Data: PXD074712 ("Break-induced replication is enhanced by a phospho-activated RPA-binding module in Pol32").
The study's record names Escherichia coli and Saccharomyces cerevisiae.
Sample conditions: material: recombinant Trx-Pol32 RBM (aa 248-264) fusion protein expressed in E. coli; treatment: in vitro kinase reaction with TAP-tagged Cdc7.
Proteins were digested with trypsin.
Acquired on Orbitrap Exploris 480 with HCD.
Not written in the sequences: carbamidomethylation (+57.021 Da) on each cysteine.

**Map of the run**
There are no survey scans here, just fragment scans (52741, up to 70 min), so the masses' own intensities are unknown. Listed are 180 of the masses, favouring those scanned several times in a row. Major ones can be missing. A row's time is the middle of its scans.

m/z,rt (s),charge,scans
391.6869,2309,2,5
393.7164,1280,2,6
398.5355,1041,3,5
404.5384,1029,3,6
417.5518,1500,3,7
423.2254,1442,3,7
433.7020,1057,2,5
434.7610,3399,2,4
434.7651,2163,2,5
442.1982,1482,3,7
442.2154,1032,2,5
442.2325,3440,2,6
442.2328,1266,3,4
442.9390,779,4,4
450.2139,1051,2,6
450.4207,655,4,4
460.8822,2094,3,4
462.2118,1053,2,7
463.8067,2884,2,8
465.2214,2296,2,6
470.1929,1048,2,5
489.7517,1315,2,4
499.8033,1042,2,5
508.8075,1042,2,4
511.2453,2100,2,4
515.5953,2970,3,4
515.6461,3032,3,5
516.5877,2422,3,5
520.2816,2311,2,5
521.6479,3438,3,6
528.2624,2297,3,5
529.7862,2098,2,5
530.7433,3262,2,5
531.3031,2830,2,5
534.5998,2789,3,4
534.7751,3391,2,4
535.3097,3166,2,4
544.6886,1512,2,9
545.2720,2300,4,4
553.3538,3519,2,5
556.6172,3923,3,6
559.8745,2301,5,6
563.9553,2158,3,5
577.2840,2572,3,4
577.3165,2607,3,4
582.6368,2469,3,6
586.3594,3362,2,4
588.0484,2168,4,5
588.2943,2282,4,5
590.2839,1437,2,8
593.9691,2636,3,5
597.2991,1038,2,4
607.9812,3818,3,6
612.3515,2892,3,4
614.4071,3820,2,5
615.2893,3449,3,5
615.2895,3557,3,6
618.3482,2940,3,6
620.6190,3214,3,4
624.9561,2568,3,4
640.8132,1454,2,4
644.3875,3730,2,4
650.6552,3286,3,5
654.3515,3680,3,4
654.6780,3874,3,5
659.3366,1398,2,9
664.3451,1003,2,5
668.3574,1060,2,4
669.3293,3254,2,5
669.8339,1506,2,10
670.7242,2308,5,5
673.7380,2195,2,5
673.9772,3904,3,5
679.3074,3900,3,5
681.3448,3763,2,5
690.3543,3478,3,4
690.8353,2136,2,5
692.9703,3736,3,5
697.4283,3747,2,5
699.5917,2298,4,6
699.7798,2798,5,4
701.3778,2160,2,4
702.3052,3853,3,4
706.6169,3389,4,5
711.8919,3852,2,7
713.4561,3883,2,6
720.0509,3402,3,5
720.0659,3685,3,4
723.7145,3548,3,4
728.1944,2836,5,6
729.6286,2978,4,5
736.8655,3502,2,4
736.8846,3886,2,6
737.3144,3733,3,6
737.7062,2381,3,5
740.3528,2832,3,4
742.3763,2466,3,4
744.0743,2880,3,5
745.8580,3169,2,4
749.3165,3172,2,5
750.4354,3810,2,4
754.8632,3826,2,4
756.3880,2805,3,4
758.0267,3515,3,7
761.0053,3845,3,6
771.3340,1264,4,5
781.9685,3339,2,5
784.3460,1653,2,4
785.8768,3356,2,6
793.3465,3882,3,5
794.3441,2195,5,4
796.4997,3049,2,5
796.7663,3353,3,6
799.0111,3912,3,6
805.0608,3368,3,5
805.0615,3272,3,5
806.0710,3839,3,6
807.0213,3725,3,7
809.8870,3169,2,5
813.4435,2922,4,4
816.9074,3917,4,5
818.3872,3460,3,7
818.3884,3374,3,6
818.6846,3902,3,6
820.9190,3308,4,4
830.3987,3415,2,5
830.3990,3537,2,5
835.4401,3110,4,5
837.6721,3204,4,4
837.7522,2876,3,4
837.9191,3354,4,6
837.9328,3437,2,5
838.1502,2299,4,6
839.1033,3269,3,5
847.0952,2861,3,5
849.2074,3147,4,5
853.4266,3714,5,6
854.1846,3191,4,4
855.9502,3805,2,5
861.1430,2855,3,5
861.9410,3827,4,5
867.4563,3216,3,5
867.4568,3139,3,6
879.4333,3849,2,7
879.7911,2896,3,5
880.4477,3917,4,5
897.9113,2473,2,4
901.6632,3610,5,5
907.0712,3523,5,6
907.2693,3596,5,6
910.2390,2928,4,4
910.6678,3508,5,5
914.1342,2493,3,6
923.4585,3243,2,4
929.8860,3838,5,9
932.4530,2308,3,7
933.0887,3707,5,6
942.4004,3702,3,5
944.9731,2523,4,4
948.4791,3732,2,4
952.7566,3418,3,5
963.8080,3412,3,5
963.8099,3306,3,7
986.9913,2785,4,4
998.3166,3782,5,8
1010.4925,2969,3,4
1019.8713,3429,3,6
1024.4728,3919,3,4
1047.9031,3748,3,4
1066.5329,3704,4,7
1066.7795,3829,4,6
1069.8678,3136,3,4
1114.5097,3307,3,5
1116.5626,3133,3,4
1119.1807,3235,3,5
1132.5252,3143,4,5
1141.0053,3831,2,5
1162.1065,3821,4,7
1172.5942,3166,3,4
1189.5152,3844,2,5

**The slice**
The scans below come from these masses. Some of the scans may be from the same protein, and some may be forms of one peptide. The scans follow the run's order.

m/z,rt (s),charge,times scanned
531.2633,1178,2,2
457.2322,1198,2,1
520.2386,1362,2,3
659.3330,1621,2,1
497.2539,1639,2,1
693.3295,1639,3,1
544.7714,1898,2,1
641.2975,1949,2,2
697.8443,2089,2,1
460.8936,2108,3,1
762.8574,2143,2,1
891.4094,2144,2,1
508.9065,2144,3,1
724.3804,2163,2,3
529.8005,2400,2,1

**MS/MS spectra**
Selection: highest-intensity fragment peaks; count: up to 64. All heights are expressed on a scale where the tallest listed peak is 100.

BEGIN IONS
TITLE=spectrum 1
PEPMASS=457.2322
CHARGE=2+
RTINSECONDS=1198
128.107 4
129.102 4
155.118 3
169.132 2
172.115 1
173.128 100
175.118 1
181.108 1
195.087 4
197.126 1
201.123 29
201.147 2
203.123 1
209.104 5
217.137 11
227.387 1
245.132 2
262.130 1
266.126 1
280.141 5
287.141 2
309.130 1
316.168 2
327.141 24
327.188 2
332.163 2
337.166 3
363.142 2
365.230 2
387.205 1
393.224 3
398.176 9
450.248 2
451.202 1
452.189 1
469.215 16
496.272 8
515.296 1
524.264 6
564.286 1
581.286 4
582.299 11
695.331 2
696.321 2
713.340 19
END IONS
Annotation: 173.128: a(2), 201.123: b(2), 327.141: y(3), 713.340: y(7), 469.215: y(5), 582.299: y(6), 217.137: MI-CO internal, 398.176: y(4), 280.141: AAH internal, 209.104: AH internal, 195.087: HG internal, 393.224: IAAH internal, 245.132: MI internal, 316.168: MIA internal, 332.163: b(3), 387.205: MIAA internal, 452.189: y(5)-NH3, 181.108: AH-CO internal, 309.130: y(3)-H2O, 266.126: AHG internal
Assignment: TVMIAAHGN (confident)

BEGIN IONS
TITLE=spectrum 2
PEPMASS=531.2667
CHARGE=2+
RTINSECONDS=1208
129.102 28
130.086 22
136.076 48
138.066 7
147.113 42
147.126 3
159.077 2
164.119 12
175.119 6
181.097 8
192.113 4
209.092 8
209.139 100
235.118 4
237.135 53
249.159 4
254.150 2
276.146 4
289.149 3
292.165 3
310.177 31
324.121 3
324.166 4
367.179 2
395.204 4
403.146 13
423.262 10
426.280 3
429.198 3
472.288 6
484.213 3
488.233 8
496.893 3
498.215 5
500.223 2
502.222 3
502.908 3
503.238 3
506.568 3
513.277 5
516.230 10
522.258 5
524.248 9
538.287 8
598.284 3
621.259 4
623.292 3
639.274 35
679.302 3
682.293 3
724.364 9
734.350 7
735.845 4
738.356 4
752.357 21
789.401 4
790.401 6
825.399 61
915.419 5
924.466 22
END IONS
Annotation: 209.139: a(2), 825.399: y(7), 237.135: b(2), 136.076: Y immonium, 147.113: y(1), 639.274: b(6), 310.177: y(2), 129.102: y(1)-H2O, 924.466: y(8), 130.086: y(1)-NH3, 752.357: b(7), 403.146: SAED internal, 423.262: y(3), 524.248: b(5), 724.364: a(7), 538.287: y(4), 734.350: b(7)-H2O, 915.419: b(8), 522.258: parent-H2O(2+), 324.166: b(3), 621.259: b(6)-H2O, 395.204: b(4), 292.165: y(2)-H2O, 429.198: AEDL internal, 159.077: SA internal
Assignment: HVSAEDLYK (confident)

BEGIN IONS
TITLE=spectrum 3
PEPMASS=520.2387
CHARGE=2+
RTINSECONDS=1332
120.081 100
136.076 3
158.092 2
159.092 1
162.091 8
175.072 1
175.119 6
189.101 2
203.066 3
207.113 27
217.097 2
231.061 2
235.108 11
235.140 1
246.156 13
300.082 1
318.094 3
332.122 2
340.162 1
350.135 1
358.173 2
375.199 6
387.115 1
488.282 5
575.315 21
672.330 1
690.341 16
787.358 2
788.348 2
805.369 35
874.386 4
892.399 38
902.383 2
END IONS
Annotation: 120.081: F immonium, 892.399: y(8), 805.369: y(7), 207.113: a(2), 575.315: y(5), 690.341: y(6), 246.156: y(2), 235.108: b(2), 175.119: y(1), 375.199: y(3), 488.282: y(4), 874.386: y(8)-H2O, 318.094: SDD internal, 203.066: SD internal, 217.097: b(2)-H2O, 787.358: y(7)-H2O, 332.122: b(3)-H2O, 158.092: y(1)-NH3, 358.173: y(3)-NH3, 231.061: DD internal, 788.348: y(7)-NH3, 300.082: SDD-H2O internal, 672.330: y(6)-H2O, 175.072: SD-CO internal, 350.135: b(3)
Assignment: FSDDSIEAR (confident)

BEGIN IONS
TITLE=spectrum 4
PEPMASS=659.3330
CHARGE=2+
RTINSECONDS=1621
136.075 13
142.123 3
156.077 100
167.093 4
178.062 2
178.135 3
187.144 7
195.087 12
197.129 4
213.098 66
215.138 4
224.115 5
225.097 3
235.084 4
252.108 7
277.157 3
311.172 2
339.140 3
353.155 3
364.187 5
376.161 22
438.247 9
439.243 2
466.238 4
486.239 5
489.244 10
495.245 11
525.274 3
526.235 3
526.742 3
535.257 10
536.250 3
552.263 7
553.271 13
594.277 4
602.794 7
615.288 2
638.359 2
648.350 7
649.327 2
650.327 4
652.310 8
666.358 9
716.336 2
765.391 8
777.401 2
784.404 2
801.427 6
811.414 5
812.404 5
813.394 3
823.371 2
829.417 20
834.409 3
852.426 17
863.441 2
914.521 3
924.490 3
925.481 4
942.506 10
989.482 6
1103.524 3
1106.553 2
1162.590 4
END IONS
Annotation: 156.077: y(1), 213.098: y(2), 376.161: y(3), 829.417: b(7), 852.426: y(7), 553.271: b(5), 136.075: Y immonium, 195.087: y(2)-H2O, 495.245: y(8)(2+), 489.244: y(4), 942.506: b(8), 535.257: b(5)-H2O, 666.358: b(6), 438.247: a(4), 765.391: y(6), 652.310: y(5), 252.108: NH internal, 602.794: y(10)(2+), 552.263: y(9)(2+), 187.144: a(2), 648.350: b(6)-H2O, 801.427: a(7), 989.482: y(8), 812.404: b(7)-NH3, 364.187: SLY internal, 811.414: b(7)-H2O, 224.115: NH-CO internal, 486.239: y(8)-H2O(2+), 1162.590: b(10), 466.238: b(4), 594.277: y(10)-NH3(2+), 197.129: b(2)-H2O, 925.481: b(8)-NH3, 215.138: b(2), 650.327: parent-H2O(2+), 353.155: TNH internal, 225.097: HS internal, 277.157: LY internal, 536.250: b(5)-NH3, 834.409: y(7)-H2O, 924.490: b(8)-H2O, 1103.524: y(9), 339.140: NHS internal, 525.274: a(5), 638.359: a(6), 311.172: b(3)-H2O, 649.327: b(6)-NH3
Assignment: LTNHSLYLYGH (confident)

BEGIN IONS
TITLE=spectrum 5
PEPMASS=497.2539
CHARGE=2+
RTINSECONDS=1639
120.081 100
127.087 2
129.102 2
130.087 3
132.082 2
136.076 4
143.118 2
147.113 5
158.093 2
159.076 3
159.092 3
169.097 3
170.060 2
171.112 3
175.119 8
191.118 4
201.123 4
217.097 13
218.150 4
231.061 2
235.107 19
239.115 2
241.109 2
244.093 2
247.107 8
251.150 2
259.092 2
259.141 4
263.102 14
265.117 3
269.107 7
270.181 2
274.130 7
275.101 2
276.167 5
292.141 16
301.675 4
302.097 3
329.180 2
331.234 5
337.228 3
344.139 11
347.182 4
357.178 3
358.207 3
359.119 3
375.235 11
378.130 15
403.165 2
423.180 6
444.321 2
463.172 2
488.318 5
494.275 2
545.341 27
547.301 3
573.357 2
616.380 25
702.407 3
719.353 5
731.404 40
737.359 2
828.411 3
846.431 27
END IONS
Annotation: 120.081: F immonium, 731.404: y(7), 846.431: y(8), 545.341: y(5), 616.380: y(6), 235.107: a(2), 378.130: b(3), 263.102: b(2), 375.235: y(3), 175.119: y(1), 488.318: y(4), 276.167: y(2), 259.141: y(2)-NH3, 201.123: VT internal, 171.112: GI internal, 358.207: y(3)-NH3, 359.119: DDAG internal, 302.097: DDA internal, 357.178: DAGI internal, 270.181: GIV internal, 231.061: DD internal, 244.093: DAG internal, 143.118: GI-CO internal, 158.093: y(1)-NH3
Assignment: FDDAGIVTR (confident)

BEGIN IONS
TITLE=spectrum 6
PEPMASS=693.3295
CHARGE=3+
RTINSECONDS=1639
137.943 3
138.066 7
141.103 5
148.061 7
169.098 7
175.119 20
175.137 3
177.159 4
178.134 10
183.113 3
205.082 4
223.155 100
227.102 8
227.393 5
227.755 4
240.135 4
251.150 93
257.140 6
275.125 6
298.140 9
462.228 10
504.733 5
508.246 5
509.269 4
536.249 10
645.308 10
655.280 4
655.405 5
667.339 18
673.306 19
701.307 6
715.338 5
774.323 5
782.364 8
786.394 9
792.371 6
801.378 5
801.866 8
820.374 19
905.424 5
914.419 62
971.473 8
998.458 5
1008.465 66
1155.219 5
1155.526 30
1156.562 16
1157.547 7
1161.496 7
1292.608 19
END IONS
Annotation: 223.155: a(2), 251.150: b(2), 1008.465: y(8), 914.419: y(15)(2+), 1155.526: y(9), 175.119: y(1), 673.306: PEATHH internal, 1292.608: y(10), 667.339: y(5), 536.249: PEATH internal, 462.228: b(8)(2+), 298.140: PEA internal, 786.394: b(7), 782.364: y(6), 227.102: PE internal, 792.371: y(13)-H2O(2+), 275.125: HH internal, 801.378: y(13)(2+), 715.338: y(11)(2+), 504.733: y(8)(2+), 905.424: b(8)-H2O
Assignment: HLPEATHHFPEDYITDR (confident)

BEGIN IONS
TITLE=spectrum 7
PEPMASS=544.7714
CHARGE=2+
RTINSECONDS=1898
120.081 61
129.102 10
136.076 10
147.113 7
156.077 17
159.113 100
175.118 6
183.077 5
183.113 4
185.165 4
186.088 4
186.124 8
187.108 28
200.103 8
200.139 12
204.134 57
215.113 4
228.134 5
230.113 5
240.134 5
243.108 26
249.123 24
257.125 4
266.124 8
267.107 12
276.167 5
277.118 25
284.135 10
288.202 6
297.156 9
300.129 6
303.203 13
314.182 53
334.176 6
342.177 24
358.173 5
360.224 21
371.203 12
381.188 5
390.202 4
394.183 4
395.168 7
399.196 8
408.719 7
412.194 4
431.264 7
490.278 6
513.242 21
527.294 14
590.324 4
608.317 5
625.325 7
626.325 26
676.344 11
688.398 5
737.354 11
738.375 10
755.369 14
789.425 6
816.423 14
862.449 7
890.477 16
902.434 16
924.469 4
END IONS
Annotation: 159.113: a(2), 120.081: F immonium, 187.108: b(2), 626.325: y(5), 513.242: y(4), 156.077: y(1), 902.434: y(7), 755.369: y(6), 267.107: y(2)-NH3, 737.354: y(6)-H2O, 284.135: y(2), 266.124: y(2)-H2O, 395.168: y(3)-NH3, 334.176: b(3), 358.173: TQQ internal, 608.317: y(5)-H2O, 390.202: FEL internal, 412.194: y(3), 394.183: y(3)-H2O, 257.125: y(4)(2+)
Assignment: SVFELTQQH (confident)

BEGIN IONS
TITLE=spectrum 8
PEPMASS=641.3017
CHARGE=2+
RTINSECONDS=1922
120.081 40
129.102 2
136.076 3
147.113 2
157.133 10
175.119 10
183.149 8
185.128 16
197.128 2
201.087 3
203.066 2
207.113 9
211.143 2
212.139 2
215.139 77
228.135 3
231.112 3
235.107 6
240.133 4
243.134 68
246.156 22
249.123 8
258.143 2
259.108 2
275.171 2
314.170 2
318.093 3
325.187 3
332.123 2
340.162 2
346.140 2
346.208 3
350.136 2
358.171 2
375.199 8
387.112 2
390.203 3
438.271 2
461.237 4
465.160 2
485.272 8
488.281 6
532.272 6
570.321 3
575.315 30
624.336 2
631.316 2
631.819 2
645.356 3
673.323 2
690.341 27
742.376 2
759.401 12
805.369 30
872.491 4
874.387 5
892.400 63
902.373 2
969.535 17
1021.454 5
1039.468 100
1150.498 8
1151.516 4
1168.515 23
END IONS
Compared with scan 3, this peptide measures about 242.13 Da heavier. Recurring here: that scan's y(1), y(2), y(3), y(4), y(5), y(6), y(7) and y(8).
Annotation: 1039.468: y(9), 215.139: a(2), 243.134: b(2), 892.400: y(8), 120.081: F immonium, 575.315: y(5), 805.369: y(7), 690.341: y(6), 1168.515: y(10), 246.156: y(2), 175.119: y(1), 207.113: FS-CO internal, 375.199: y(3), 1150.498: y(10)-H2O, 488.281: y(4), 235.107: FS internal, 1021.454: y(9)-H2O, 874.387: y(8)-H2O, 318.093: SDD internal, 390.203: b(3), 201.087: EA internal, 465.160: FSDD internal, 314.170: IEA internal, 350.136: FSD internal, 203.066: SD internal, 332.123: FSD-H2O internal, 358.171: y(3)-NH3
Assignment: IEFSDDSIEAR (confident)

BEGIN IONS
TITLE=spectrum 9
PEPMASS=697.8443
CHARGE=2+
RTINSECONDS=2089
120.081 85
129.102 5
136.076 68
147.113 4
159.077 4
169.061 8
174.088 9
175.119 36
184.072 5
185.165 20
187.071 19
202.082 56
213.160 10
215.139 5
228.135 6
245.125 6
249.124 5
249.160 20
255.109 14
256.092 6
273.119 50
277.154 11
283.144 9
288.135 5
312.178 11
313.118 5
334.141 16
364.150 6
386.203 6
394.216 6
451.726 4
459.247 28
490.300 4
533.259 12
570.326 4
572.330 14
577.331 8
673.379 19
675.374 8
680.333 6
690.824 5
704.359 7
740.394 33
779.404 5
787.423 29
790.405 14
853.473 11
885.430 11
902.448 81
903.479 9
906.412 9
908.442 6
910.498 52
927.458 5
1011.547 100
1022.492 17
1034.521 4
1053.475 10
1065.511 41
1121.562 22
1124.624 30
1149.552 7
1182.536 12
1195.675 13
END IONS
Annotation: no ion series assigned
Assignment: no reliable match

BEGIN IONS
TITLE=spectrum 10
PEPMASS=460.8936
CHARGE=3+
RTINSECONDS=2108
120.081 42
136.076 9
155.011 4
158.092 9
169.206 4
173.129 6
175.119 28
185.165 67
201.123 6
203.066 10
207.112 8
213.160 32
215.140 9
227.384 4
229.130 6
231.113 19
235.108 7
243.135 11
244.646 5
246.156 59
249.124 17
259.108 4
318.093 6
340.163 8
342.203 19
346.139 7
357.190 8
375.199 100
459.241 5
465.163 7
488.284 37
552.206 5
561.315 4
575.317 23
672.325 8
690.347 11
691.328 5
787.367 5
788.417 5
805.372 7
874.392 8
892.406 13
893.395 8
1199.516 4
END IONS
Relative to scan 8, this peptide measures about 99.07 Da heavier. The peaks in common include scan 8's y(1), y(2), y(3), y(4), y(5), y(6), y(7) and y(8). Moved by the same mass: that scan's b(2) to 342.203 (b(3) here).
Annotation: 375.199: y(3), 185.165: a(2), 246.156: y(2), 120.081: F immonium, 488.284: y(4), 213.160: b(2), 175.119: y(1), 575.317: y(5), 342.203: b(3), 892.406: y(8), 690.347: y(6), 243.135: IE internal, 203.066: SD internal, 158.092: y(1)-NH3, 215.140: IE-CO internal, 357.190: y(3)-H2O, 893.395: b(8), 672.325: y(6)-H2O, 874.392: y(8)-H2O, 207.112: FS-CO internal, 805.372: y(7), 465.163: FSDD internal, 235.108: FS internal, 201.123: SI internal, 318.093: SDD internal, 229.130: y(2)-NH3, 173.129: SI-CO internal, 244.646: y(4)(2+), 691.328: b(6), 787.367: y(7)-H2O
Assignment: VIEFSDDSIEAR (confident)

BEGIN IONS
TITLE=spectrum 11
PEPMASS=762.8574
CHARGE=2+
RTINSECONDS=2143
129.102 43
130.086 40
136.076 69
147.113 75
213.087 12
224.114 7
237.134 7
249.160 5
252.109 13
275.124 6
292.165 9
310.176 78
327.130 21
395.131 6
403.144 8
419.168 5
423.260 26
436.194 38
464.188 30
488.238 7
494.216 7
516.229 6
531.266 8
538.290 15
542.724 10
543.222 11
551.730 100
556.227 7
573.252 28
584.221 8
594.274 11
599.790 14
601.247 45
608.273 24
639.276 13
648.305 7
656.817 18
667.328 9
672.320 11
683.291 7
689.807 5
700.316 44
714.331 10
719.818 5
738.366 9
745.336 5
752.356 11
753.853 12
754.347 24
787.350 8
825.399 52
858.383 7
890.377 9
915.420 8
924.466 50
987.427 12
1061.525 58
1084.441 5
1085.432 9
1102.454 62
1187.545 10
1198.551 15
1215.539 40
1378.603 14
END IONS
Compared with scan 2, the neutral mass is about 463.18 Da heavier. Shared peaks include that scan's y(1), y(2), y(3), y(4), y(7) and y(8). Shifted by that mass: that scan's b(2) to 700.316 (b(6) here), b(3) to 787.350 (b(7) here), b(4) to 858.383 (b(8) here), b(5) to 987.427 (b(9) here), b(6) to 1102.454 (b(10) here).
Annotation: 551.730: b(10)(2+), 310.176: y(2), 147.113: y(1), 136.076: Y immonium, 1102.454: b(10), 1061.525: y(9), 825.399: y(7), 924.466: y(8), 601.247: b(5), 700.316: b(6), 129.102: y(1)-H2O, 130.086: y(1)-NH3, 1215.539: b(11), 436.194: a(4), 464.188: b(4), 573.252: a(5), 423.260: y(3), 754.347: parent-NH3(2+), 608.273: b(11)(2+), 327.130: b(3), 656.817: y(11)(2+), 538.290: y(4), 1378.603: b(12), 599.790: y(10)(2+), 252.109: NH internal, 753.853: parent-H2O(2+), 987.427: b(9), 213.087: b(2), 672.320: a(6), 543.222: b(10)-NH3(2+), 1187.545: a(11), 542.724: b(10)-H2O(2+), 714.331: y(12)(2+), 292.165: y(2)-H2O, 667.328: y(5), 1085.432: b(10)-NH3, 738.366: y(6), 787.350: b(7), 403.144: SAED internal, 531.266: y(9)(2+), 584.221: b(5)-NH3, 858.383: b(8), 648.305: y(11)-NH3(2+), 237.134: HV internal, 683.291: b(6)-NH3, 224.114: NH-CO internal, 488.238: NHHV internal, 494.216: b(9)(2+), 275.124: HH internal, 689.807: b(12)(2+), 1084.441: b(10)-H2O
Assignment: PDNHHVSAEDLYK (confident)

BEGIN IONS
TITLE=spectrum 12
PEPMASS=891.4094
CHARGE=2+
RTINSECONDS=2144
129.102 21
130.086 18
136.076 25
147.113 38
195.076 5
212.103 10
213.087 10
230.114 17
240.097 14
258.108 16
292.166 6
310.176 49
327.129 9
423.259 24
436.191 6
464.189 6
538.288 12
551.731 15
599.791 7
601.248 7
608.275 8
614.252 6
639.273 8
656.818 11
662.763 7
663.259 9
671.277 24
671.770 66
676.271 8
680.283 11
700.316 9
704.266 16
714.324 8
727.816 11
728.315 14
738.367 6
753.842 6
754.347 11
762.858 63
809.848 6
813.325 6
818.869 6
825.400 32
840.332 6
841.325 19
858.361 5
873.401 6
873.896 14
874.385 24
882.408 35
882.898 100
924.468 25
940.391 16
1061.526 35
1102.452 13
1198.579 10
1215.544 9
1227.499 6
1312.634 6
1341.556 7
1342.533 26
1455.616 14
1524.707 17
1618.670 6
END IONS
Against scan 11, the neutral mass is about 257.10 Da heavier. Recurring here: that scan's y(4), y(6), y(7), y(8), y(9), y(10)(2+), y(11)(2+) and y(12)(2+). Moved by the same mass, divided by the ion's charge: scan 11's b(10)(2+) to 680.283 (b(12)(2+) here).
Annotation: 882.898: parent-NH3(2+), 671.770: b(12)-NH3(2+), 762.858: y(13)(2+), 310.176: y(2), 147.113: y(1), 882.408: parent-H2O(2+), 1061.526: y(9), 825.400: y(7), 1342.533: b(12)-NH3, 136.076: Y immonium, 924.468: y(8), 671.277: b(12)-H2O(2+), 423.259: y(3), 129.102: y(1)-H2O, 841.325: b(7)-NH3, 130.086: y(1)-NH3, 1524.707: y(13), 230.114: a(2), 940.391: b(8)-NH3, 258.108: b(2), 704.266: b(6)-NH3, 728.315: b(13)-NH3(2+), 1455.616: b(13)-NH3, 240.097: b(2)-H2O, 538.288: y(4), 754.347: y(13)-NH3(2+), 656.818: y(11)(2+), 680.283: b(12)(2+), 727.816: b(13)-H2O(2+), 1198.579: y(10), 213.087: PD internal, 700.316: PDNHHV internal, 327.129: PDN internal, 714.324: y(12)(2+), 601.248: PDNHH internal, 599.791: y(10)(2+), 1341.556: b(12)-H2O, 840.332: b(7)-H2O, 738.367: y(6), 292.166: y(2)-H2O, 809.848: b(14)-NH3(2+), 1618.670: b(14)-NH3, 818.869: y(14)-NH3(2+), 1227.499: b(11)-NH3, 614.252: b(11)-NH3(2+), 464.189: PDNH internal, 1312.634: y(11)
Assignment: QEPDNHHVSAEDLYK (confident)

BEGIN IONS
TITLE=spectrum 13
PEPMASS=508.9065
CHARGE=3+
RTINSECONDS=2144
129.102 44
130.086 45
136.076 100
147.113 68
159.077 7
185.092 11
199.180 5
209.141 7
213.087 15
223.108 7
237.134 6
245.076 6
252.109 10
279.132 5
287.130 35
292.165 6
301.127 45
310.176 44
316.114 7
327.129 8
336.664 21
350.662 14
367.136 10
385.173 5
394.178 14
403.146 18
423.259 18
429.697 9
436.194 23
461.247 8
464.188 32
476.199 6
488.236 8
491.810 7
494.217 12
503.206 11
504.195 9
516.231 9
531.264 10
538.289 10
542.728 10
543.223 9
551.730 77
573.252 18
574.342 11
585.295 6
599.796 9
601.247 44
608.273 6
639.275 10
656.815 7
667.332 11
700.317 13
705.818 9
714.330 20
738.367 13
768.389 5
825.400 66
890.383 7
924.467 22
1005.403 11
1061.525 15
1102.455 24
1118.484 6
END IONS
The same neutral mass as scan 11, at another charge and at about the same time. The peaks in common include scan 11's y(6), y(7), y(8), y(9), y(9)(2+), y(10)(2+), y(11)(2+) and y(12)(2+).
Annotation: 136.076: Y immonium, 551.730: b(10)(2+), 147.113: y(1), 825.400: y(7), 130.086: y(1)-NH3, 301.127: b(5)(2+), 129.102: y(1)-H2O, 601.247: b(5), 310.176: y(2), 464.188: b(4), 1102.455: b(10), 436.194: a(4), 924.467: y(8), 714.330: y(12)(2+), 573.252: a(5), 423.259: y(3), 403.146: SAED internal, 213.087: b(2), 1061.525: y(9), 350.662: b(6)(2+), 394.178: b(7)(2+), 700.317: b(6), 738.367: y(6), 494.217: b(9)(2+), 185.092: a(2), 667.332: y(5), 531.264: y(9)(2+), 538.289: y(4), 367.136: DNH internal, 252.109: NH internal, 542.728: b(10)-H2O(2+), 429.697: b(8)(2+), 599.796: y(10)(2+), 705.818: y(12)-NH3(2+), 504.195: DNHH internal, 543.223: b(10)-NH3(2+), 327.129: b(3), 488.236: NHHV internal, 159.077: SA internal, 316.114: AED internal, 209.141: HV-CO internal, 656.815: y(11)(2+), 608.273: b(11)(2+), 237.134: HV internal, 292.165: y(2)-H2O, 245.076: ED internal, 385.173: b(7)-H2O(2+)
Assignment: PDNHHVSAEDLYK (confident)

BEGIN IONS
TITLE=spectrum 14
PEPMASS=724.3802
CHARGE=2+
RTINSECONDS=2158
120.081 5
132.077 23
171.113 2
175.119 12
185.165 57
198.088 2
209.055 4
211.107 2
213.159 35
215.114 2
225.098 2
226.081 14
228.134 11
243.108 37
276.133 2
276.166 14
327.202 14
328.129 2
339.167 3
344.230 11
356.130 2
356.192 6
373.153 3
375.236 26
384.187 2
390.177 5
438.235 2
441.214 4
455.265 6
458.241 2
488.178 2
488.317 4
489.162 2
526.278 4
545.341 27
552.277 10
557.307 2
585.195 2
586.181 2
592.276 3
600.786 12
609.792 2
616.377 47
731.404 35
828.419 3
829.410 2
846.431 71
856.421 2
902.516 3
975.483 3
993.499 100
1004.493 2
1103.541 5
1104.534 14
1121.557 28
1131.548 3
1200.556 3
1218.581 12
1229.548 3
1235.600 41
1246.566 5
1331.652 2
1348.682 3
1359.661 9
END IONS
Relative to scan 5, the neutral mass is about 454.25 Da heavier. The peaks in common include scan 5's y(1), y(2), y(3), y(4), y(5), y(6), y(7) and y(8).
Annotation: 993.499: y(9), 846.431: y(8), 185.165: a(2), 616.377: y(6), 1235.600: y(11), 243.108: NQ internal, 213.159: b(2), 731.404: y(7), 1121.557: y(10), 545.341: y(5), 375.236: y(3), 276.166: y(2), 327.202: b(3), 1104.534: y(10)-NH3, 175.119: y(1), 1218.581: y(11)-NH3, 228.134: LN internal, 552.277: y(10)-H2O(2+), 356.192: LNQ internal, 455.265: b(4), 120.081: F immonium, 390.177: NQF internal, 1103.541: y(10)-H2O, 488.317: y(4), 828.419: y(8)-H2O, 975.483: y(9)-H2O, 1348.682: y(12), 171.113: GI internal, 215.114: NQ-CO internal, 276.133: QF internal, 829.410: y(8)-NH3, 1331.652: y(12)-NH3, 438.235: b(4)-NH3, 609.792: y(11)-NH3(2+)
Assignment: VLNQFDDAGIVTR (confident)

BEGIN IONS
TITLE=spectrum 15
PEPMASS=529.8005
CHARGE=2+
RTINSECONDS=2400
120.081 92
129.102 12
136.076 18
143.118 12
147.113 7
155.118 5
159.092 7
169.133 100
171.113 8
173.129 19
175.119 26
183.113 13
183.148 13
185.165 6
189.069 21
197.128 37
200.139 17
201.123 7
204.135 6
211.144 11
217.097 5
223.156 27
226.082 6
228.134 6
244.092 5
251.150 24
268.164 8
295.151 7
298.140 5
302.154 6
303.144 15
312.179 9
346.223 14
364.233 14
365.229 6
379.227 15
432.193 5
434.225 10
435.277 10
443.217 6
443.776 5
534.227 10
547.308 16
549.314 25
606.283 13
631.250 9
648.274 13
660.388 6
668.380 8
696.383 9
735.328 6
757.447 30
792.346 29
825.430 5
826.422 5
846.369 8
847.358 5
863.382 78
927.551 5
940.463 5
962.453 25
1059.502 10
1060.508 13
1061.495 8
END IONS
Annotation: 757.447: y(7), 189.069: b(2), 547.308: y(5), 379.227: y(7)(2+), 129.102: y(1)-H2O, 434.225: y(4), 147.113: y(1), 302.154: b(3), 660.388: y(6), 204.135: y(2), 927.551: y(9)
Assignment: MGLPILTEGK (probable)
Probable second peptide in the scan: HILANFENLPVAGEYMHR (4+, m/z 528.52): 175.119: y(1), 251.150: b(2), 312.179: y(2), 364.233: b(3), 443.217: y(3), 549.314: b(5), 606.283: y(4), 696.383: b(6), 735.328: y(5), 792.346: y(6), 825.430: b(7), 863.382: y(7), 962.453: y(8), 1059.502: y(9)

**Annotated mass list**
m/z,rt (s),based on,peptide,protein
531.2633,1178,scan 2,HVSAEDLYK,fur
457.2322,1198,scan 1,TVMIAAHGN,GPM1
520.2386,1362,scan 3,FSDDSIEAR,fur
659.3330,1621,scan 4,LTNHSLYLYGH,fur
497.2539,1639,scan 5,FDDAGIVTR,fur
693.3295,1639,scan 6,HLPEATHHFPEDYITDR,era
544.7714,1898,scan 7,SVFELTQQH,fur
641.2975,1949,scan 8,IEFSDDSIEAR,fur
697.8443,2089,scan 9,not assigned,-
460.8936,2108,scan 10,VIEFSDDSIEAR,fur
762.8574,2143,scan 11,PDNHHVSAEDLYK,fur
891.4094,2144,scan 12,QEPDNHHVSAEDLYK,fur
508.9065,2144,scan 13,PDNHHVSAEDLYK,fur
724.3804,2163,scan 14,VLNQFDDAGIVTR,fur
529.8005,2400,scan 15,MGLPILTEGK,minC

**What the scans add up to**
- Scans 2, 3, 4, 5, 7, 8, 10, 11, 12, 13 and 14: 10 peptides of Ferric uptake regulation protein (fur, P0A9B1). These scans cover residues 27-41, 58-70, 78-86, 99-110 and 122-132 of its 148 residues.